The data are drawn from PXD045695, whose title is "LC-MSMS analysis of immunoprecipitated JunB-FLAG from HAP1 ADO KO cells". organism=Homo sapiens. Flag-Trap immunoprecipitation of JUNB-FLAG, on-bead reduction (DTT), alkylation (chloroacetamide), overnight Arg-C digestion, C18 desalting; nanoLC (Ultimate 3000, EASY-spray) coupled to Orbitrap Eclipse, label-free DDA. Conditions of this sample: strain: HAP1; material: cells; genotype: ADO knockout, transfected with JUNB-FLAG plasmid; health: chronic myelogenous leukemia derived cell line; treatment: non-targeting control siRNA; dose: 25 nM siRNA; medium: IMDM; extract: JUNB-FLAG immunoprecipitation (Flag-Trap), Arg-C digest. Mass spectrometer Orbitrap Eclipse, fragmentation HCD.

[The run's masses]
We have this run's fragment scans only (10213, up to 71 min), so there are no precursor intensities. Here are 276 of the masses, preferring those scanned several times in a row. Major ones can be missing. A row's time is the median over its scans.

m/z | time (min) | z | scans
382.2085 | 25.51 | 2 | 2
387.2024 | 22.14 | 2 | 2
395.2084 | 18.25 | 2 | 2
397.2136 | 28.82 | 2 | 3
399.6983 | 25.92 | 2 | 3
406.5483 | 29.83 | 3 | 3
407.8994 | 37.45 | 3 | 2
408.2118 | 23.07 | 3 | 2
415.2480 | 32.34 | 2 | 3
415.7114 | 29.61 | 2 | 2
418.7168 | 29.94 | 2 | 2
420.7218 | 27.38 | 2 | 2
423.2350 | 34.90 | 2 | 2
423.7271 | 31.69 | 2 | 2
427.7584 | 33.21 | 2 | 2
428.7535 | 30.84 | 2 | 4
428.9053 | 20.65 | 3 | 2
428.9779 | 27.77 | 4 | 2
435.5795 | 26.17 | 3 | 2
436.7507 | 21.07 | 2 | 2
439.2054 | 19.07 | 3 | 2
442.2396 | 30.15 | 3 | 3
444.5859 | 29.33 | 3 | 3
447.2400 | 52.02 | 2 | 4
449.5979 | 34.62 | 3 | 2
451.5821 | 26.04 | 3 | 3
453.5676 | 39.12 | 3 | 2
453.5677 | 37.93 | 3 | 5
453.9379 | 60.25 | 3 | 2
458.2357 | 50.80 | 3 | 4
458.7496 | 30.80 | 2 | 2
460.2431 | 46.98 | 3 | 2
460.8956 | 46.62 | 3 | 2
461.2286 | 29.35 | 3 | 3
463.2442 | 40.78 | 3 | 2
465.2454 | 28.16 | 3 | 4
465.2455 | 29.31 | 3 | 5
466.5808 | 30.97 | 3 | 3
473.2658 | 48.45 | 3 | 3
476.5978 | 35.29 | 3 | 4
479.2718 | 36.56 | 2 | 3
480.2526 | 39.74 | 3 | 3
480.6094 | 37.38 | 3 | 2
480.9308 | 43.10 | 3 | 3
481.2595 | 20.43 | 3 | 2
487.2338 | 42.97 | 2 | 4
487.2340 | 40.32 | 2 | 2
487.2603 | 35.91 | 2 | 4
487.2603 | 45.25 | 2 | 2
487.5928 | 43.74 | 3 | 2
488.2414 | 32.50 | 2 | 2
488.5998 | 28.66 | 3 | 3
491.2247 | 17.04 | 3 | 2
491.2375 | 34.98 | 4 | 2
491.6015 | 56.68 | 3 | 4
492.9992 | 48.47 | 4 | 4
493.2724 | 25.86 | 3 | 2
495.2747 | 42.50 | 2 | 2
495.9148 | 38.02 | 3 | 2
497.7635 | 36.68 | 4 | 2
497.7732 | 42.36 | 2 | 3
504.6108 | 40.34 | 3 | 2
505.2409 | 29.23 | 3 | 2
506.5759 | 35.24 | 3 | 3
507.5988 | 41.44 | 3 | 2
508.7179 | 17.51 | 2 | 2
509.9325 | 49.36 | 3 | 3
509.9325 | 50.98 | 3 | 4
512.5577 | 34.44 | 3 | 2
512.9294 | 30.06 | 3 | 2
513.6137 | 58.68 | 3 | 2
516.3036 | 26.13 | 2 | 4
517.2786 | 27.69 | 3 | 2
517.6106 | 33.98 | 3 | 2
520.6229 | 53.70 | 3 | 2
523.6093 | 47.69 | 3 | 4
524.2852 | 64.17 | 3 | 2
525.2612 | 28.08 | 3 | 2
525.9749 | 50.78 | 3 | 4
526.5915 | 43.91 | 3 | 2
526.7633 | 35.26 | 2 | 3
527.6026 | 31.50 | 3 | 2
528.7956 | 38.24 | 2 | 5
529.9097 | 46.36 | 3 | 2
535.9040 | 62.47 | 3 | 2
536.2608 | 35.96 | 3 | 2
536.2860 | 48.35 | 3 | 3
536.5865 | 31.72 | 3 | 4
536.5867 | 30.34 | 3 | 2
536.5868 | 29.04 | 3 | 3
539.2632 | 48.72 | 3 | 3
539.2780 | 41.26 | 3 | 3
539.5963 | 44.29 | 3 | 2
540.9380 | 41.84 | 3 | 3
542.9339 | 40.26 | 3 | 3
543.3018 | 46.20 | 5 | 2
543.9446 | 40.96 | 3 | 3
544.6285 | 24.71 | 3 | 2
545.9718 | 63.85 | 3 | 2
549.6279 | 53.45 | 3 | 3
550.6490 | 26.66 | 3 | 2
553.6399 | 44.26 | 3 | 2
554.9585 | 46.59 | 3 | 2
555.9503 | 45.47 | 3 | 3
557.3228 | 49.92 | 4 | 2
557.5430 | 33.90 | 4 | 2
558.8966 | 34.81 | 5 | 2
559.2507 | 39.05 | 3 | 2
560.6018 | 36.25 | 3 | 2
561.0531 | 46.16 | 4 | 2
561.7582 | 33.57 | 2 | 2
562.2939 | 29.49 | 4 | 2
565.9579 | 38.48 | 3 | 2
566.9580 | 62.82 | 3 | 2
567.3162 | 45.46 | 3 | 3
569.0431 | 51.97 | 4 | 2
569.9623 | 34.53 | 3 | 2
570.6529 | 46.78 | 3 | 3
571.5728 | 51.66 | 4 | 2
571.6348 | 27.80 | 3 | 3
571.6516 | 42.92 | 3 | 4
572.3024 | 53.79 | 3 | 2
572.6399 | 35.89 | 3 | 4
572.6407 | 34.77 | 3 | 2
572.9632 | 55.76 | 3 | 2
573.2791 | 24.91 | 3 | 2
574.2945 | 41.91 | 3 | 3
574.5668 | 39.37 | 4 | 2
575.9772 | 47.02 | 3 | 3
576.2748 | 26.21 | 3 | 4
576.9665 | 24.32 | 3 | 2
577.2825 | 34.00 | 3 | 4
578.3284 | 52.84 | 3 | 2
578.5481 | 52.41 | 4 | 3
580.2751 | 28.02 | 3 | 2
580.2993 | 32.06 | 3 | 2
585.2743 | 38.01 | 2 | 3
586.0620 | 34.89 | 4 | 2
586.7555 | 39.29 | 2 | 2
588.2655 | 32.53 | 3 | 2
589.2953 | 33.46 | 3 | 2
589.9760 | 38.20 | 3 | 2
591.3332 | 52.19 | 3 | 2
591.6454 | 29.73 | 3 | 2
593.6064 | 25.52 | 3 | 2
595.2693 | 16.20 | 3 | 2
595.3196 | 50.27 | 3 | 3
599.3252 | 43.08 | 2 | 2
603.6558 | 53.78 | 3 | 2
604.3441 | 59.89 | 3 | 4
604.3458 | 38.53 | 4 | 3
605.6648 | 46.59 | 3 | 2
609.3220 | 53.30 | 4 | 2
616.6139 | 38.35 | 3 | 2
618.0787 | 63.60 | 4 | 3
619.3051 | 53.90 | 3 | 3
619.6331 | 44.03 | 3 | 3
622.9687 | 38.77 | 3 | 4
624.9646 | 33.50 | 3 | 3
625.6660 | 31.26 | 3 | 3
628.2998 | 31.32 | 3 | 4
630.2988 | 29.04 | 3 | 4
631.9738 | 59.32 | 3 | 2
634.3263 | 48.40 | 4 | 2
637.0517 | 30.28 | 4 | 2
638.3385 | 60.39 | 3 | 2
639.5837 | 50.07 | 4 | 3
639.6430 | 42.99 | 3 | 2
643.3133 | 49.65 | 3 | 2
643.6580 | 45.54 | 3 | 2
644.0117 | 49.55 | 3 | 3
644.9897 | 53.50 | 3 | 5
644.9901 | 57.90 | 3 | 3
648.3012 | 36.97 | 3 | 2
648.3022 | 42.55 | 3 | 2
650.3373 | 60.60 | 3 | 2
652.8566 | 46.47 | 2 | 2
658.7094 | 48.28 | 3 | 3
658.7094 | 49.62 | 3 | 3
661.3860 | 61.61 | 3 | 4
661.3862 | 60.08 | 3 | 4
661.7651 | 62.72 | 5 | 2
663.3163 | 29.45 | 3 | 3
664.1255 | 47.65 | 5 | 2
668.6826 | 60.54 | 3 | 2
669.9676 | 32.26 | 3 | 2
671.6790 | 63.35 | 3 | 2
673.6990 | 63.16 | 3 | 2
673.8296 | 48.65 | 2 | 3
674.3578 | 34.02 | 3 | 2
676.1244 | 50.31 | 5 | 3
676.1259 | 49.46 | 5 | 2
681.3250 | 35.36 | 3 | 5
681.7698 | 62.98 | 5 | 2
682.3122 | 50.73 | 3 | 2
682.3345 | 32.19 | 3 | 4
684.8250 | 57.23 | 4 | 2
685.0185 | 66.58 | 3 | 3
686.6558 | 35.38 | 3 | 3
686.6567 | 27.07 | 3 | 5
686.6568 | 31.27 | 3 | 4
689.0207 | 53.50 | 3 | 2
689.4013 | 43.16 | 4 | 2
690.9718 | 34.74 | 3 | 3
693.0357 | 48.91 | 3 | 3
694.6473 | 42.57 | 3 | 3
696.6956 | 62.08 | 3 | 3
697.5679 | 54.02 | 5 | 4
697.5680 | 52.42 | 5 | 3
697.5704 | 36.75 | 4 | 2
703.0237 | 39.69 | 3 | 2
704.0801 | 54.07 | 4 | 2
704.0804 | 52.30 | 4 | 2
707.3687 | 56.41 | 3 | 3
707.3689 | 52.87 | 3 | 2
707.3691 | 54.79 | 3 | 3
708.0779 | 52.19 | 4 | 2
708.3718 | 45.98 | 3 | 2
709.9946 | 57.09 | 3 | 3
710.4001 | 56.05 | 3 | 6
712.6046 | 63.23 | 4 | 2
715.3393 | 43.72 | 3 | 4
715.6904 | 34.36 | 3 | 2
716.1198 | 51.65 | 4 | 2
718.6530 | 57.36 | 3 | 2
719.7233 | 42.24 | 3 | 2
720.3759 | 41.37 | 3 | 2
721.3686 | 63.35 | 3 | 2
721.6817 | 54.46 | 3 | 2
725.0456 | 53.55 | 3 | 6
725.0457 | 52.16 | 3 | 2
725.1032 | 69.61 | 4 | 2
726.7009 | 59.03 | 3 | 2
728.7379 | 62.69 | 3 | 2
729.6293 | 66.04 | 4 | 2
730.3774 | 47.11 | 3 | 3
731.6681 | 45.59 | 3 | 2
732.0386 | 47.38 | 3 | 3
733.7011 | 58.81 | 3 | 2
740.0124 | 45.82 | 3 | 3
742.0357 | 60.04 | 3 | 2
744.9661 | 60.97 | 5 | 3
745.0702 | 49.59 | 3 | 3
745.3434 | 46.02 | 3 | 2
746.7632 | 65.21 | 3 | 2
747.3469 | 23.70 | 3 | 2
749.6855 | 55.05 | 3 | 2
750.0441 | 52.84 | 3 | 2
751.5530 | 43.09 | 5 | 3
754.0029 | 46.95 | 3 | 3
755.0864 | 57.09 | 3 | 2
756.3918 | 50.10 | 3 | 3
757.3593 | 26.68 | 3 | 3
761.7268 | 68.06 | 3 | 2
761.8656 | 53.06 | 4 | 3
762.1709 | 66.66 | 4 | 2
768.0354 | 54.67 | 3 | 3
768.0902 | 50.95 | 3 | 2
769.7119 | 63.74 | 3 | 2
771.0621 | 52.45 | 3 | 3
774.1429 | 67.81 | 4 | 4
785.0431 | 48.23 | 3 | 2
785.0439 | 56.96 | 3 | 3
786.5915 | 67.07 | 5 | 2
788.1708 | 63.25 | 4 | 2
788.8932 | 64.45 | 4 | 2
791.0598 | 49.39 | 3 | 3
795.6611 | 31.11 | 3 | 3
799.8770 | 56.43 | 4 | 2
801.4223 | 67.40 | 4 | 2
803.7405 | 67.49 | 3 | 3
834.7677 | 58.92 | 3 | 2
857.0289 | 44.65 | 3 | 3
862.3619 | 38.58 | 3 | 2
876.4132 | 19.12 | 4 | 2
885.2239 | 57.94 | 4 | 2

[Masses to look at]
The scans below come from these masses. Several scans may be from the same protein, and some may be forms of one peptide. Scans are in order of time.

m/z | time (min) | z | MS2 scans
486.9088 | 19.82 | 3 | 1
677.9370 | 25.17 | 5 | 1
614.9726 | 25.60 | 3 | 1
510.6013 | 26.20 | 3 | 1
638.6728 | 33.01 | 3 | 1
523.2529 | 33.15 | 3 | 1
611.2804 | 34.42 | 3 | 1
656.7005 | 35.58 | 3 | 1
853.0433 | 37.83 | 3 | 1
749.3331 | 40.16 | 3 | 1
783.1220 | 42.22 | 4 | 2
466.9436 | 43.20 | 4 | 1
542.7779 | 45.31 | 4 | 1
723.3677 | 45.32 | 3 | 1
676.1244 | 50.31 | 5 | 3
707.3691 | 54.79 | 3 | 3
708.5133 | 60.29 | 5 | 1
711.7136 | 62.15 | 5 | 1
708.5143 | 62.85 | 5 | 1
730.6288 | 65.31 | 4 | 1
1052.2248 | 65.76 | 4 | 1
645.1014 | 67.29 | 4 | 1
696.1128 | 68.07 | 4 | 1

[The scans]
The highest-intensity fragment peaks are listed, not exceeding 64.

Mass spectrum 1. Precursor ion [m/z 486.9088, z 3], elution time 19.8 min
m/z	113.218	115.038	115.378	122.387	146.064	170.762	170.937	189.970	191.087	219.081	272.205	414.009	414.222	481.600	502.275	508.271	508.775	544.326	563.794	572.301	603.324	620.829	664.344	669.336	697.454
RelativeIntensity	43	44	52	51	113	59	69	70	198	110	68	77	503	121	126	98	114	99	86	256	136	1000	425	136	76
Assigned peaks: {"y4": 544.33, "y8^2": 508.27, "y9^2": 572.30, "y10^2": 620.83, "y10^3": 414.22, "y11^2": 664.34, "b2": 219.08, "a2": 191.09, "y8^2 iso1": 508.78}
Candidate peptides:
1) MSPQAREDQLQR	0.90
From: Ribonuclease P protein subunit p29 (POP4, O95707)

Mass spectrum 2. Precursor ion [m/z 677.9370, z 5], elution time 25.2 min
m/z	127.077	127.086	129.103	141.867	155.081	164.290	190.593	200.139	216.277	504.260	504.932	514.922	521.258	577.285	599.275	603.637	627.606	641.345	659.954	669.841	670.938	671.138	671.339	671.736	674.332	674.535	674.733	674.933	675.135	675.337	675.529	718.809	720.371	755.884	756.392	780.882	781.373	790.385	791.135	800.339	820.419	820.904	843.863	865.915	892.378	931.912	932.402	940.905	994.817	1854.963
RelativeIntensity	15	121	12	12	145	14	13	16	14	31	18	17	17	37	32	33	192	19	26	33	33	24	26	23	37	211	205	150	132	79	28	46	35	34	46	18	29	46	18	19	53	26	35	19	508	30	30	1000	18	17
Assigned peaks: {"y10^2": 577.29, "y11^2": 641.35, "y12^2": 669.84, "y13^2": 720.37, "y14^2": 755.88, "y14^3": 504.26, "y15^2": 820.42, "b13-H2O^2": 780.88, "b13-NH3^2": 781.37, "a2": 200.14, "prec-H2O^5": 674.33, "prec-NH3^5": 674.54, "prec-NH3^5 iso1": 674.73, "prec-NH3^5 iso2": 674.93, "prec-NH3^5 iso3": 675.14, "y14^2 iso1": 756.39}
Candidate peptides:
1) QVFKSLC[Carbamidomethyl]REEAETPAEATGKPQRDEAGPQR	0.60
2) other	0.40
From: Protein KRI1 homolog (KRI1, Q8N9T8), if the peptide is right

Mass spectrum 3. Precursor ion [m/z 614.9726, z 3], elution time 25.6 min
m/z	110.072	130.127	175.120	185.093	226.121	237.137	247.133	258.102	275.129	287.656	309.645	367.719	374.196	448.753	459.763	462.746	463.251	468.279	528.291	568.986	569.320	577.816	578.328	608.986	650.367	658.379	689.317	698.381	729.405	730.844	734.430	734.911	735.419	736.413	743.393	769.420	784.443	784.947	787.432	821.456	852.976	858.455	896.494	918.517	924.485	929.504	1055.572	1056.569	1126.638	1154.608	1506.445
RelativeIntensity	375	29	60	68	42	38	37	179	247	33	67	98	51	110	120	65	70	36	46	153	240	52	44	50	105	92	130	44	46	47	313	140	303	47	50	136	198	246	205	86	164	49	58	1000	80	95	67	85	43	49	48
Assigned peaks: {"y1": 175.12, "y5": 658.38, "y6": 729.41, "y7": 858.46, "y8": 929.50, "y10": 1154.61, "y10^2": 577.82, "b2": 275.13, "b5^2": 309.65, "b6": 689.32, "a2": 247.13, "prec-H2O^3": 608.99, "immonium H": 110.07}
Candidate peptides:
1) HHSQQAPQAEAPC[Carbamidomethyl]LLR	0.99
From: Myotubularin-related protein 12 (MTMR12, Q9C0I1)
Another precursor seems to contribute: HHVLQTAHPSPLSVYR, 3+, precursor 614.66. Ions: b3 374.20, y6 734.43, b7 787.43, y7 821.46, y8 918.52, b8 924.49, y9 1055.57

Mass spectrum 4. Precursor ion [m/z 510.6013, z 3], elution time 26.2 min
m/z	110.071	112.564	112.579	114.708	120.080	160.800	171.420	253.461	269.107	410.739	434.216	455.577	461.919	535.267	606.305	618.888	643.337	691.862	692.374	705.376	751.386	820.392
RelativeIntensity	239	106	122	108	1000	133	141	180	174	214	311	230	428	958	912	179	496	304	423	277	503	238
Assigned peaks: {"y3": 434.22, "y4": 535.27, "y5": 606.31, "y6": 705.38, "y7": 820.39, "y11^2": 643.34, "y12^2": 691.86, "b6-H2O": 692.37, "immonium H": 110.07, "immonium F": 120.08}
Candidate peptides:
1) FPTHVKDVATVC[Carbamidomethyl]R	0.99
From: Methionine adenosyltransferase 2 subunit beta (MAT2B, Q9NZL9)

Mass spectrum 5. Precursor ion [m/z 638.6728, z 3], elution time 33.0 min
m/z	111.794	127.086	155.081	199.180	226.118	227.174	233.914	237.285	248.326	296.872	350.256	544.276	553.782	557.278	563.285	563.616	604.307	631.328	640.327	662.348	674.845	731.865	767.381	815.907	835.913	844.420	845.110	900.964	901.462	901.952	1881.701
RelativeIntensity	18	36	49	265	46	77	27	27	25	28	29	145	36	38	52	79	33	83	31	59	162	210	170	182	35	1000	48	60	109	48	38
Assigned peaks: {"y6": 662.35, "y12^2": 631.33, "y13^2": 674.85, "y14^2": 731.87, "y15^2": 767.38, "y16^2": 815.91, "y17^2": 844.42, "y17^3": 563.29, "y18^2": 900.96, "b2": 227.17, "y10-H2O^2": 544.28, "y17-NH3^2": 835.91, "a2": 199.18, "GP-CO internal": 127.09, "GP internal": 155.08, "GPA internal": 226.12, "y17^3 iso1": 563.62, "y18^2 iso1": 901.46}
Candidate peptides:
1) LLGPANSGVARTDASESIR	0.90
From: Nucleoside diphosphate kinase homolog 7 (NME7, Q9Y5B8)

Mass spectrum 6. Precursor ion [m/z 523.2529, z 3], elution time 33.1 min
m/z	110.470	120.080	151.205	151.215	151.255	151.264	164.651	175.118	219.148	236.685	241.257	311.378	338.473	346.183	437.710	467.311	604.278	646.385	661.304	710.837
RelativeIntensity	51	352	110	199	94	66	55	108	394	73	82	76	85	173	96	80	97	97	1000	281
Assigned peaks: {"y1": 175.12, "y3": 346.18, "y10^2": 604.28, "y11^2": 661.30, "y12^2": 710.84, "a2": 219.15, "immonium F": 120.08}
Candidate peptides:
1) FVNC[Carbamidomethyl]VRFSPDGNR	0.90
From: WD repeat-containing protein 1 (WDR1, O75083)

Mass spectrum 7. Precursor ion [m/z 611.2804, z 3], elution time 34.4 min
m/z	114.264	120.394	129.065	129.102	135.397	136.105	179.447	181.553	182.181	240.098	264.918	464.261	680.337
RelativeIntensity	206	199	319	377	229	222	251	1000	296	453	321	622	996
Assigned peaks: {"y4": 464.26, "y6": 680.34, "b2-H2O": 240.10}
Candidate peptides:
1) EQESYKQMQSEFAAR	0.60
2) other	0.40
From: Golgin subfamily A member 5 (GOLGA5, Q8TBA6), if the peptide is right

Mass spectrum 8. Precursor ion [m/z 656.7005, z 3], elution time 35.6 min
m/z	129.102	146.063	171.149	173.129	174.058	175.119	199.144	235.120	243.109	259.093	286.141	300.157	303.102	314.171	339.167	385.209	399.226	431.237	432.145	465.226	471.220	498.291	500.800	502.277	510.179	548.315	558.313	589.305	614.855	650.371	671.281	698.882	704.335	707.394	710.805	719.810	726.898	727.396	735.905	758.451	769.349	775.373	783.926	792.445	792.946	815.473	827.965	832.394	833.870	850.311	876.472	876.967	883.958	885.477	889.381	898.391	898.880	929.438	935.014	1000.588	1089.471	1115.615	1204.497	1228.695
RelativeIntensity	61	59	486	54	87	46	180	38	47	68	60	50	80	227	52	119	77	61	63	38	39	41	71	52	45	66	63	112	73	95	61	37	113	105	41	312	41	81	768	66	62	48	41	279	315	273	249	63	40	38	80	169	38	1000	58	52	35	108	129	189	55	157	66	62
Assigned peaks: {"y1": 175.12, "y5": 548.32, "y7": 758.45, "y8": 815.47, "y10": 1000.59, "y10^2": 500.80, "y11": 1115.62, "y11^2": 558.31, "y12": 1228.70, "y12^2": 614.86, "y13^2": 650.37, "y14^2": 707.39, "y15^2": 735.91, "y16^2": 792.45, "y17^2": 827.97, "y18^2": 885.48, "y19^2": 935.01, "b2": 199.14, "b3": 314.17, "b4": 385.21, "b5": 498.29, "y14-NH3^2": 698.88, "y15-H2O^2": 726.90, "y15-NH3^2": 727.40, "y16-NH3^2": 783.93, "y18-H2O^2": 876.47, "y18-NH3^2": 876.97, "a2": 171.15, "GNA internal": 243.11, "VDA internal": 286.14, "DAL internal": 300.16, "VDAL internal": 399.23, "y16^2 iso1": 792.95}
Candidate peptides:
1) VVDALGNAIDGKGPIGSKTR	0.99
From: ATP synthase F(1) complex subunit alpha, mitochondrial (ATP5F1A, P25705)

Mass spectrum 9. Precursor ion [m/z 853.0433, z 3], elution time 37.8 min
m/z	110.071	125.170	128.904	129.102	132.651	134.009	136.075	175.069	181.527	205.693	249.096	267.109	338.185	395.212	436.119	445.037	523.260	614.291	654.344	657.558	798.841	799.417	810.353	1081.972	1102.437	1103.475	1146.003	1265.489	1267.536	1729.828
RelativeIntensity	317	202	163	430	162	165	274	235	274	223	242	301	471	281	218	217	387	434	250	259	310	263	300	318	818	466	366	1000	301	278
Assigned peaks: {"y2": 338.19, "y4": 614.29, "y8": 1102.44, "y9": 1265.49, "y16^2": 1081.97, "y17^2": 1146.00, "b2": 267.11, "b3": 395.21, "b4": 523.26, "b6": 799.42, "b2-H2O": 249.10, "immonium H": 110.07, "immonium Y": 136.08}
Candidate peptides:
1) [Acetyl]-SHKQIYYSDKYDDEEFEYR	0.90
From: Cyclin-dependent kinases regulatory subunit 1 (CKS1B, P61024)

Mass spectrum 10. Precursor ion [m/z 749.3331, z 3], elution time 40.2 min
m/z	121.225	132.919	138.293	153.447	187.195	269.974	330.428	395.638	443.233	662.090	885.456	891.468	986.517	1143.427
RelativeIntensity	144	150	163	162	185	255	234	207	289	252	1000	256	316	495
Assigned peaks: {"y8": 885.46, "y8^2": 443.23, "y9": 986.52, "b10-H2O": 1143.43}
Candidate peptides:
1) KC[Carbamidomethyl]MDYSSDSSVTPSGSPWVR	0.60
2) other	0.40
From: La-related protein 6 (LARP6, Q9BRS8), if the peptide is right

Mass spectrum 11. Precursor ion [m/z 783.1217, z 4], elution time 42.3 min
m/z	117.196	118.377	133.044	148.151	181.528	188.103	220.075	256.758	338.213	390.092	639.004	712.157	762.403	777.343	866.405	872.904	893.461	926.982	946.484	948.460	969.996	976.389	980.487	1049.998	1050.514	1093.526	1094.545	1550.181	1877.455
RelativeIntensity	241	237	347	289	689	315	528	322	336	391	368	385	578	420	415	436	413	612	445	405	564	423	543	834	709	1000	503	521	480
Assigned peaks: none made
Candidate peptides: no peptide assigned

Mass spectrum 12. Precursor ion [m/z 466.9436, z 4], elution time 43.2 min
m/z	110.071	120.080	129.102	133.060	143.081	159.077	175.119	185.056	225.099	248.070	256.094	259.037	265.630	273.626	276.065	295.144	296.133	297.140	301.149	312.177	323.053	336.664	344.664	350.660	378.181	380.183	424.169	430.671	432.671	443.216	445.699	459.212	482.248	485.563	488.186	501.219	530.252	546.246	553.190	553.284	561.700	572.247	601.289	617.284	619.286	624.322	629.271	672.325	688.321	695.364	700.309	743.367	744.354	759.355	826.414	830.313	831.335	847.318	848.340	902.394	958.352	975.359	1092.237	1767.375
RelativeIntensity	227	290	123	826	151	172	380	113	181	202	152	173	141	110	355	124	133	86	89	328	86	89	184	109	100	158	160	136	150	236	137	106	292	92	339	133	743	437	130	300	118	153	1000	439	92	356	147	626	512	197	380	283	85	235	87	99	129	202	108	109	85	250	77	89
Assigned peaks: {"y1": 175.12, "y2": 312.18, "y3": 459.21, "y4": 546.25, "y4^2": 273.63, "y5": 617.28, "y6": 688.32, "y6^2": 344.66, "y7": 759.36, "y7^2": 380.18, "y8^2": 445.70, "b2": 276.07, "b8": 975.36, "b8^2": 488.19, "y4-CH4SO": 482.25, "y5-CH4SO": 553.28, "y6-CH4SO": 624.32, "y9-NH3^2": 501.22, "b5-H2O": 553.19, "a2": 248.07, "ASH internal": 296.13, "AAAS internal": 301.15, "immonium H": 110.07, "immonium F": 120.08}
Candidate peptides:
1) DC[Carbamidomethyl]ASHFEQMAAASM[Oxidation]HR	0.75
2) DC[Carbamidomethyl]ASHFEQM[Oxidation]AAASMHR	0.25
Positional isomers that this scan does not fully resolve.
From: Sulfhydryl oxidase 1 (QSOX1, O00391)

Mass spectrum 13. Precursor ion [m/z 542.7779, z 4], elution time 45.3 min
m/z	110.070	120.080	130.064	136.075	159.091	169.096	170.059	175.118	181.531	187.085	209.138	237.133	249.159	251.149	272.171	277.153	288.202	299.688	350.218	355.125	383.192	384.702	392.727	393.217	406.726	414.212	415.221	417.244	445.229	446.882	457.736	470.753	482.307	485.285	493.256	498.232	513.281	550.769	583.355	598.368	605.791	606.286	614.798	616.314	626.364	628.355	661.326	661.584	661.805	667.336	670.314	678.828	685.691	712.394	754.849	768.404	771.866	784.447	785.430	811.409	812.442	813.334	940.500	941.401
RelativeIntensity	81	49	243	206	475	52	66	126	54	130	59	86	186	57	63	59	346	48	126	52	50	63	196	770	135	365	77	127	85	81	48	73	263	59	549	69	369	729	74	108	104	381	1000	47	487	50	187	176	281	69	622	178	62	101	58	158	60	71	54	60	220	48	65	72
Assigned peaks: {"y1": 175.12, "y2": 288.20, "y3": 417.24, "y6": 785.43, "y6^2": 393.22, "y7^2": 457.74, "y8^2": 493.26, "y9^2": 550.77, "y10^2": 614.80, "y11^2": 678.83, "y12^2": 771.87, "b2": 277.15, "b3": 414.21, "b4": 513.28, "b5": 626.36, "b6": 812.44, "b6^2": 406.73, "b7": 940.50, "b7^2": 470.75, "y6-NH3": 768.40, "y6-NH3^2": 384.70, "y10-H2O^2": 605.79, "y10-NH3^2": 606.29, "y11-NH3^2": 670.31, "a2": 249.16, "a4": 485.29, "a5": 598.37, "a6": 784.45, "HV-CO internal": 209.14, "HV internal": 237.13, "LH internal": 251.15, "LHV internal": 350.22, "EPRD internal": 498.23, "immonium H": 110.07, "immonium Y": 136.08, "immonium W": 159.09}
Candidate peptides:
1) YLHVLWQQDAEPRDELR	0.99
From: Ankyrin repeat domain-containing protein 54 (ANKRD54, Q6NXT1)

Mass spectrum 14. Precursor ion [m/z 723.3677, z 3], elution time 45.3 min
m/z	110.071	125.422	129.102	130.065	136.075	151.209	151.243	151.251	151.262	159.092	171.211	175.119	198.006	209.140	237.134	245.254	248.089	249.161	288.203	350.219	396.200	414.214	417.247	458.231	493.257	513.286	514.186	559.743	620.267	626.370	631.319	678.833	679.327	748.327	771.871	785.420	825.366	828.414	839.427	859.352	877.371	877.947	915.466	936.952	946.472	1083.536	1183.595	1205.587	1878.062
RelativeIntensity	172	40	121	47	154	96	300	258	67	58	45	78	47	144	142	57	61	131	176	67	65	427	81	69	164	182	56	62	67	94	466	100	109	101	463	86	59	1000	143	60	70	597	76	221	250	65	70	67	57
The same neutral mass as scan 13, at another charge and at about the same time. Shared peaks include that scan's b5, y1, y2, y3, y6, y8^2, y11^2 and y12^2.
Assigned peaks: {"y1": 175.12, "y2": 288.20, "y3": 417.25, "y6": 785.42, "y8^2": 493.26, "y11^2": 678.83, "y12^2": 771.87, "y13^2": 828.41, "y14^2": 877.95, "y15^2": 946.47, "y15^3": 631.32, "b3": 414.21, "b4": 513.29, "b5": 626.37, "b9": 1183.60, "b3-H2O": 396.20, "a2": 249.16, "HV-CO internal": 209.14, "HV internal": 237.13, "LHV internal": 350.22, "immonium H": 110.07, "immonium Y": 136.08, "immonium W": 159.09}
Candidate peptides:
1) YLHVLWQQDAEPRDELR	0.99
From: Ankyrin repeat domain-containing protein 54 (ANKRD54, Q6NXT1)

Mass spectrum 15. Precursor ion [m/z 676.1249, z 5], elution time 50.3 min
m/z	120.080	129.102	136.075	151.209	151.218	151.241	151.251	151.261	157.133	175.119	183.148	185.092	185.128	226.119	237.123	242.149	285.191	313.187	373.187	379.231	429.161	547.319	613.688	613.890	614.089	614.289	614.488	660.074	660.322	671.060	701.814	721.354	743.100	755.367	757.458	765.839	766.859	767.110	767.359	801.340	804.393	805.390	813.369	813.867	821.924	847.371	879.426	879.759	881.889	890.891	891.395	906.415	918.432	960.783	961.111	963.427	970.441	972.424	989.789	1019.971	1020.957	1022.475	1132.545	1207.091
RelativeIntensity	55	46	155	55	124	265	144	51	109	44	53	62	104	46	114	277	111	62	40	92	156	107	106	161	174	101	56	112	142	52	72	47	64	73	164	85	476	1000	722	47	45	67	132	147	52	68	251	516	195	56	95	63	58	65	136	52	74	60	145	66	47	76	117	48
Assigned peaks: {"y1": 175.12, "y13^2": 813.37, "y14^2": 906.42, "y15^2": 970.44, "y16^2": 1019.97, "y18^2": 1132.55, "y18^3": 755.37, "y19^3": 804.39, "y21^3": 879.43, "y23^3": 960.78, "y24^3": 989.79, "b2": 185.13, "b3": 242.15, "b4": 313.19, "a2": 157.13, "a4": 285.19, "immonium F": 120.08, "y13^2 iso1": 813.87, "y21^3 iso1": 879.76, "y23^3 iso1": 961.11}
Candidate peptides:
1) LAGAPSEDPQFPKVQWPPRELC[Carbamidomethyl]SAC[Carbamidomethyl]HNER	0.90
From: Sulfhydryl oxidase 1 (QSOX1, O00391)

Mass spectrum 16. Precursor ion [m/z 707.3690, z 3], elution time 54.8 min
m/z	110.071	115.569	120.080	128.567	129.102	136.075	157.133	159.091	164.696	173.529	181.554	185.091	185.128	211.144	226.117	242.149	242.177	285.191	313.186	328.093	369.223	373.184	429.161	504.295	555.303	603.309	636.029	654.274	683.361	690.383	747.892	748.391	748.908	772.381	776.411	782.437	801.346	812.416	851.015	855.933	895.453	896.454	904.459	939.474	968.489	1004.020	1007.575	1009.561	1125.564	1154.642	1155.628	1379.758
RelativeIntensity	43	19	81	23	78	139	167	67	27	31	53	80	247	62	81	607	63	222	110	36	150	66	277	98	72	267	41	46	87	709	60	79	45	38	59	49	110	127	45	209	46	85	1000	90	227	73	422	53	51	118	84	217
Compared with scan 15, the neutral mass is about 1256.50 Da lighter. Shared peaks include that scan's b2, b3 and b4. Shifted by that mass, divided by the ion's charge: that scan's y18^2 to 504.30 (y8^2 here).
Assigned peaks: {"y3": 369.22, "y4": 555.30, "y5": 683.36, "y6": 782.44, "y8": 1007.58, "y8^2": 504.30, "y9": 1154.64, "y11": 1379.76, "y11^2": 690.38, "y12^2": 747.89, "y13^2": 812.42, "y14^2": 855.93, "y15^2": 904.46, "y17^2": 968.49, "b2": 185.13, "b3": 242.15, "b4": 313.19, "y15-H2O^2": 895.45, "a2": 157.13, "a4": 285.19, "PS internal": 185.09, "PQ internal": 226.12, "PQF internal": 373.18, "PSED internal": 429.16, "PSEDPQ internal": 654.27, "immonium F": 120.08, "immonium W": 159.09, "y12^2 iso1": 748.39}
Candidate peptides:
1) LAGAPSEDPQFPKVQWPPR	0.99
From: Sulfhydryl oxidase 1 (QSOX1, O00391)

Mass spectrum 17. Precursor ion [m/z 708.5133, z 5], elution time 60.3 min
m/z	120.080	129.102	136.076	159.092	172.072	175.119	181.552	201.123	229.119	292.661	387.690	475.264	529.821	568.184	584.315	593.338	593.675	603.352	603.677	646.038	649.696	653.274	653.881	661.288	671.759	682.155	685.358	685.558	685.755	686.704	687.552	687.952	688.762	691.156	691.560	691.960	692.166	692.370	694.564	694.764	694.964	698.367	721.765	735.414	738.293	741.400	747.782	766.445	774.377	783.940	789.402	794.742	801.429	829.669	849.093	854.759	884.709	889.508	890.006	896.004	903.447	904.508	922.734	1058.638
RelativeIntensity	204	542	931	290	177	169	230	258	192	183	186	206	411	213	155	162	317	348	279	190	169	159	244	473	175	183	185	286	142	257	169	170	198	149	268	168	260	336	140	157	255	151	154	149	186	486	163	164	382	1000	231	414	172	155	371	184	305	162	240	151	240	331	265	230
Assigned peaks: {"y12^2": 747.78, "y23^3": 884.71, "b6": 661.29, "b7": 774.38, "b7^2": 387.69, "immonium F": 120.08, "immonium Y": 136.08, "immonium W": 159.09}
Candidate peptides:
1) HHGTPMLLDGVKC[Carbamidomethyl]VGAELEYDSEHSDWHGFD	0.60
2) other	0.40
From: Adipose-secreted signaling protein (ADISSP, Q9GZN8), if the peptide is right

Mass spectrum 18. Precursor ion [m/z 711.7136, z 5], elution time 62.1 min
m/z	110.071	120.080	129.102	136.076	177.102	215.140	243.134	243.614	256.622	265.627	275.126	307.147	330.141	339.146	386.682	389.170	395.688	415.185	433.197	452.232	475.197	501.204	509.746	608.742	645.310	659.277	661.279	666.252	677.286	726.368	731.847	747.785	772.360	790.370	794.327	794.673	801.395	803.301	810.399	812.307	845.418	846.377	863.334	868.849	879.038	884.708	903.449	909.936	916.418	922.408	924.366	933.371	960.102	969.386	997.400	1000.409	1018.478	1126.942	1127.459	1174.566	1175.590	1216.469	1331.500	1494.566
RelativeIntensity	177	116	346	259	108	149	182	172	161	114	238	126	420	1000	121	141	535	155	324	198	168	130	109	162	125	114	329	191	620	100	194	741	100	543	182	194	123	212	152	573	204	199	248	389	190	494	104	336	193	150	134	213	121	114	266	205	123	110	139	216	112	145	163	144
Assigned peaks: {"y4": 475.20, "y5": 661.28, "y7": 863.33, "y10": 1216.47, "y10^2": 608.74, "y11": 1331.50, "y11^2": 666.25, "y12": 1494.57, "y12^2": 747.79, "y13^2": 812.31, "y14^2": 868.85, "y15^2": 933.37, "y17^2": 997.40, "y19^2": 1126.94, "y20^3": 794.33, "y23^3": 884.71, "y24^3": 922.41, "y25^3": 960.10, "b2": 275.13, "b4": 433.20, "b5^2": 265.63, "b6": 677.29, "b6^2": 339.15, "b7": 790.37, "b7^2": 395.69, "b8": 903.45, "b8^2": 452.23, "b9": 1018.48, "b9^2": 509.75, "b11": 1174.57, "b13^2": 731.85, "b16^2": 845.42, "b17^2": 909.94, "y13-H2O^2": 803.30, "y15-H2O^2": 924.37, "b4-H2O": 415.19, "b5-H2O^2": 256.62, "b6-H2O": 659.28, "b6-H2O^2": 330.14, "b7-CH4SO": 726.37, "b7-H2O": 772.36, "b7-H2O^2": 386.68, "b15-NH3^2": 801.40, "EL-CO internal": 215.14, "EL internal": 243.13, "immonium H": 110.07, "immonium F": 120.08, "immonium Y": 136.08}
Candidate peptides:
1) HHGTPM[Oxidation]LLDGVKC[Carbamidomethyl]VGAELEYDSEHSDWHGFD	0.99
From: Adipose-secreted signaling protein (ADISSP, Q9GZN8)

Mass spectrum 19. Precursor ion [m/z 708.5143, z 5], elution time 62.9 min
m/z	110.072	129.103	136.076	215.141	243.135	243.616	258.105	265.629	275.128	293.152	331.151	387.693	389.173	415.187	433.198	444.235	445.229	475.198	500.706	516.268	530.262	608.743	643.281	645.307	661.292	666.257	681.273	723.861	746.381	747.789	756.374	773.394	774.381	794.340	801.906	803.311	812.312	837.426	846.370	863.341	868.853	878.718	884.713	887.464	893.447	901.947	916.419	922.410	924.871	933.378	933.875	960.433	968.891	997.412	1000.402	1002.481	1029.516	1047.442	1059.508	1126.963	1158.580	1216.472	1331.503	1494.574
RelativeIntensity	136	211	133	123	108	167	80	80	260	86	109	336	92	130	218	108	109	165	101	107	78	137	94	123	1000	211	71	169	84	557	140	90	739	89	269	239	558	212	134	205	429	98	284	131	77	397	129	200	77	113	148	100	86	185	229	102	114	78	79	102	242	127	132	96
Compared with scan 18, the neutral mass is about 16.00 Da lighter. Recurring here: scan 18's y13^2, y14^2, y15^2, y17^2, y19^2, y20^3, y23^3 and y24^3. Moved by the same mass, divided by the ion's charge: scan 18's b6 to 661.29, b6^2 to 331.15, b7 to 774.38, b7^2 to 387.69, b8 to 887.46.
Assigned peaks: {"y4": 475.20, "y7": 863.34, "y8": 1000.40, "y8^2": 500.71, "y10": 1216.47, "y10^2": 608.74, "y11": 1331.50, "y11^2": 666.26, "y12": 1494.57, "y12^2": 747.79, "y13^2": 812.31, "y14^2": 868.85, "y15^2": 933.38, "y16^2": 968.89, "y17^2": 997.41, "y19^2": 1126.96, "y20^3": 794.34, "y22^3": 846.37, "y23^3": 884.71, "y24^3": 922.41, "b2": 275.13, "b4": 433.20, "b5^2": 265.63, "b6": 661.29, "b6^2": 331.15, "b7": 774.38, "b7^2": 387.69, "b8": 887.46, "b8^2": 444.24, "b10": 1059.51, "b10^2": 530.26, "b11": 1158.58, "b13^2": 723.86, "b14^2": 773.39, "b15^2": 801.91, "b16^2": 837.43, "b17^2": 901.95, "y13-H2O^2": 803.31, "b4-H2O": 415.19, "b6-H2O": 643.28, "b7-H2O": 756.37, "a7": 746.38, "EL-CO internal": 215.14, "EL internal": 243.14, "GVKC[Carbamidomethyl] internal": 445.23, "immonium H": 110.07, "immonium Y": 136.08, "y15^2 iso1": 933.88}
Candidate peptides:
1) HHGTPMLLDGVKC[Carbamidomethyl]VGAELEYDSEHSDWHGFD	0.98
From: Adipose-secreted signaling protein (ADISSP, Q9GZN8)

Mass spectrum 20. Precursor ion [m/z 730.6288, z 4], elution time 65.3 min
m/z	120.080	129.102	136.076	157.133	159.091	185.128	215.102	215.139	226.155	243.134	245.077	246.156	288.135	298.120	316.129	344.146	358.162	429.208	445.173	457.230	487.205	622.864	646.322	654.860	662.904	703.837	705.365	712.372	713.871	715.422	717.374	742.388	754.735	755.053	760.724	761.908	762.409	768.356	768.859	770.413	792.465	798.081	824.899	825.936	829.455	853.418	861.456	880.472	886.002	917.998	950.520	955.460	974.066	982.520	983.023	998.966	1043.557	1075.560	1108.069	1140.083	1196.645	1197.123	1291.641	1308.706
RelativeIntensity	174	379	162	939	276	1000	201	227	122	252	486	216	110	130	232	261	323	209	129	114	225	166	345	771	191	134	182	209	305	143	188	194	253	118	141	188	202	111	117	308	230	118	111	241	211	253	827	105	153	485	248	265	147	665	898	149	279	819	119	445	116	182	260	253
Assigned peaks: {"y8": 955.46, "y11": 1308.71, "y11^2": 654.86, "y12^2": 712.37, "y13^2": 761.91, "y14^2": 825.94, "y15^2": 861.46, "y16^2": 918.00, "y17^2": 982.52, "y18^2": 1075.56, "y18^3": 717.37, "y19^2": 1140.08, "y20^3": 798.08, "b2": 185.13, "b17^2": 983.02, "y11-CH4SO^2": 622.86, "y15-CH4SO^2": 829.46, "y16-CH4SO^2": 886.00, "y17-CH4SO^2": 950.52, "y18-CH4SO^2": 1043.56, "a2": 157.13, "VD internal": 215.10, "TI internal": 215.14, "PK internal": 226.16, "EL internal": 243.13, "DE internal": 245.08, "EW-CO internal": 288.14, "EW-H2O internal": 298.12, "EW internal": 316.13, "VDE internal": 344.15, "DEL internal": 358.16, "EWE internal": 445.17, "LVDE internal": 457.23, "DELE internal": 487.21, "immonium F": 120.08, "immonium W": 159.09, "y13^2 iso1": 762.41}
Candidate peptides:
1) ALVDELEWEIAQVDPKKTIQM[Oxidation]GSFR	0.99
From: Protein canopy homolog 2 (CNPY2, Q9Y2B0)

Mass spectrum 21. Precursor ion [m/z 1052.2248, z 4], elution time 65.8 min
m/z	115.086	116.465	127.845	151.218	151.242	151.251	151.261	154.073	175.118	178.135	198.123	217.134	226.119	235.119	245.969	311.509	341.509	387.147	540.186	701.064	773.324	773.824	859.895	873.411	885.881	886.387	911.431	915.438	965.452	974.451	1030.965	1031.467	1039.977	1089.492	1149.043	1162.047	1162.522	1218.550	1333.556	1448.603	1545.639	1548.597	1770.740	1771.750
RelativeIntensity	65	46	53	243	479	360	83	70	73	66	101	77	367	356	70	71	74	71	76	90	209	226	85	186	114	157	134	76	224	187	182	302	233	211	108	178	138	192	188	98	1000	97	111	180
Assigned peaks: {"y1": 175.12, "y7": 873.41, "y9": 1089.49, "y10": 1218.55, "y11": 1333.56, "y12": 1448.60, "y13": 1545.64, "y13^2": 773.32, "y15": 1770.74, "y15^2": 885.88, "b2": 235.12, "b8": 911.43, "b14^2": 859.90, "b16^2": 974.45, "b17^2": 1039.98, "b19^2": 1162.05, "b16-H2O^2": 965.45, "b17-H2O^2": 1030.97, "b17-NH3^2": 1031.47, "PQ-CO internal": 198.12, "PQ internal": 226.12, "y13^2 iso1": 773.82, "y15^2 iso1": 886.39, "y15 iso1": 1771.75}
Candidate peptides:
1) HPLFSDVDWENLQHQTMPFIPQPDDETDTSYFEAR	0.90
From: Serine/threonine-protein kinase greatwall (MASTL, Q96GX5)

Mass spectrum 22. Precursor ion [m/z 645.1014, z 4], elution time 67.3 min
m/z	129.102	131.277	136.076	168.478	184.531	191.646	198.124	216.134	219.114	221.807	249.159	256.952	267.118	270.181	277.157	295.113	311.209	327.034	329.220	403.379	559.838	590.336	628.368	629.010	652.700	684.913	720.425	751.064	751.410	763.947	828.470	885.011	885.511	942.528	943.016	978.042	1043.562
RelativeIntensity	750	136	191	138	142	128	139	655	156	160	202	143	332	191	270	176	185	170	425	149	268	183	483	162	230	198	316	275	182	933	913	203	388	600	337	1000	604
Assigned peaks: {"y9^2": 559.84, "y10^2": 628.37, "y11^2": 684.91, "y12^2": 720.43, "y13^2": 763.95, "y14^2": 828.47, "y15^2": 885.01, "y15^3": 590.34, "y16^2": 942.53, "y17^2": 978.04, "y18^2": 1043.56, "b2": 216.13, "b3": 329.22, "b2-H2O": 198.12, "b3-H2O": 311.21, "IY-CO internal": 249.16, "YM-CO internal": 267.12, "IY internal": 277.16, "YM internal": 295.11, "immonium Y": 136.08, "y15^2 iso1": 885.51}
Candidate peptides:
1) SKIYMADLESALHYILRIEVGR	0.99
From: Sulfhydryl oxidase 1 (QSOX1, O00391)

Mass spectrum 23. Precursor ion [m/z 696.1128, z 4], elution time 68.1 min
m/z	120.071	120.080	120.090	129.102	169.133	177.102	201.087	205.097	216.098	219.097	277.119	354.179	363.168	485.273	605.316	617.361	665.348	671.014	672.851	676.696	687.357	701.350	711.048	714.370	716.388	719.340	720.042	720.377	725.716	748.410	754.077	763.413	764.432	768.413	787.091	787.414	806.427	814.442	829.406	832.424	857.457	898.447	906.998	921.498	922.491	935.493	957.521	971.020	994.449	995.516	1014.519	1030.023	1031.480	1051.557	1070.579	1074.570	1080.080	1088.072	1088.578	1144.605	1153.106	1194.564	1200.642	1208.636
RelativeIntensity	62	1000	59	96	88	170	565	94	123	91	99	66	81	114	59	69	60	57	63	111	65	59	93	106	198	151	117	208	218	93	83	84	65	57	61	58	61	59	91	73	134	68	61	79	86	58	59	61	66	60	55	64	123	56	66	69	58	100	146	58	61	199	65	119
Assigned peaks: {"y2": 219.10, "b5": 485.27, "b7": 701.35, "b8": 829.41, "b10": 1031.48, "b16^2": 857.46, "b17^2": 907.00, "b18^2": 957.52, "b19^3": 676.70, "b20^2": 1088.07, "b20^3": 725.72, "b21^2": 1144.61, "b21^3": 763.41, "b22^3": 787.09, "b23^2": 1208.64, "y2-H2O": 201.09, "b4-H2O": 354.18, "a3": 216.10, "GF-CO internal": 177.10, "GF internal": 205.10, "FE internal": 277.12, "TNF internal": 363.17, "immonium F": 120.08, "b20^2 iso1": 1088.58}
Candidate peptides:
1) ADGKISEQSDAKLKEIVTNFLAGFEA	0.99
From: ATP synthase F(1) complex subunit alpha, mitochondrial (ATP5F1A, P25705)

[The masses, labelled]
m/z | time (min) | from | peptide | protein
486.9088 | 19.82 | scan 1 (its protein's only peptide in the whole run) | MSPQAREDQLQR | POP4 (rests on one peptide)
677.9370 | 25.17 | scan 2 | QVFKSLC[Carbamidomethyl]REEAETPAEATGKPQRDEAGPQR (uncertain) | KRI1, if the peptide is right
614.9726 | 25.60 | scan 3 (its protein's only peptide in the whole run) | HHSQQAPQAEAPC[Carbamidomethyl]LLR | MTMR12 (rests on one peptide)
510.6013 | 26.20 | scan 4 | FPTHVKDVATVC[Carbamidomethyl]R | MAT2B
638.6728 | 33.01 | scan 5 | LLGPANSGVARTDASESIR | NME7
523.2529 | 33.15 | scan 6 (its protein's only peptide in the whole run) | FVNC[Carbamidomethyl]VRFSPDGNR | WDR1 (rests on one peptide)
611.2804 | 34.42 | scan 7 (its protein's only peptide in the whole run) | EQESYKQMQSEFAAR (uncertain) | GOLGA5, if the peptide is right (rests on one peptide)
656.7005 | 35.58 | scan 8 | VVDALGNAIDGKGPIGSKTR | ATP5F1A
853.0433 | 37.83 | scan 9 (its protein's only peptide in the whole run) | [Acetyl]-SHKQIYYSDKYDDEEFEYR | CKS1B (rests on one peptide)
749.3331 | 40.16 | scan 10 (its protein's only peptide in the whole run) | KC[Carbamidomethyl]MDYSSDSSVTPSGSPWVR (uncertain) | LARP6, if the peptide is right (rests on one peptide)
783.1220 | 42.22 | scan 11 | unknown | -
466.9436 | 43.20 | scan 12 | DC[Carbamidomethyl]ASHFEQMAAASM[Oxidation]HR (site uncertain) | QSOX1
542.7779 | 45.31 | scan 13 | YLHVLWQQDAEPRDELR | ANKRD54
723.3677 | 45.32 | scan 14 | YLHVLWQQDAEPRDELR | ANKRD54
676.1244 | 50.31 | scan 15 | LAGAPSEDPQFPKVQWPPRELC[Carbamidomethyl]SAC[Carbamidomethyl]HNER | QSOX1
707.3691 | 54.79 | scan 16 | LAGAPSEDPQFPKVQWPPR | QSOX1
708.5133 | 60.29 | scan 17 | HHGTPMLLDGVKC[Carbamidomethyl]VGAELEYDSEHSDWHGFD (uncertain) | ADISSP, if the peptide is right
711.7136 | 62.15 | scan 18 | HHGTPM[Oxidation]LLDGVKC[Carbamidomethyl]VGAELEYDSEHSDWHGFD | ADISSP
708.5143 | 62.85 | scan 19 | HHGTPMLLDGVKC[Carbamidomethyl]VGAELEYDSEHSDWHGFD | ADISSP
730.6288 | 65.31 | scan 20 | ALVDELEWEIAQVDPKKTIQM[Oxidation]GSFR | CNPY2
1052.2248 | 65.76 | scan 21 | HPLFSDVDWENLQHQTMPFIPQPDDETDTSYFEAR | MASTL
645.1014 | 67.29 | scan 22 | SKIYMADLESALHYILRIEVGR | QSOX1
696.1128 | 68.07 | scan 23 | ADGKISEQSDAKLKEIVTNFLAGFEA | ATP5F1A

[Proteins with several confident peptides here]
- Scans 8 and 23: 2 peptides of ATP synthase F(1) complex subunit alpha, mitochondrial (ATP5F1A, P25705). These scans cover residues 150-169 and 528-553 of its 553 residues.
- Scans 12, 15, 16 and 22: 4 peptides of Sulfhydryl oxidase 1 (QSOX1, O00391). These scans cover residues 297-318, 451-466 and 488-516 of its 747 residues.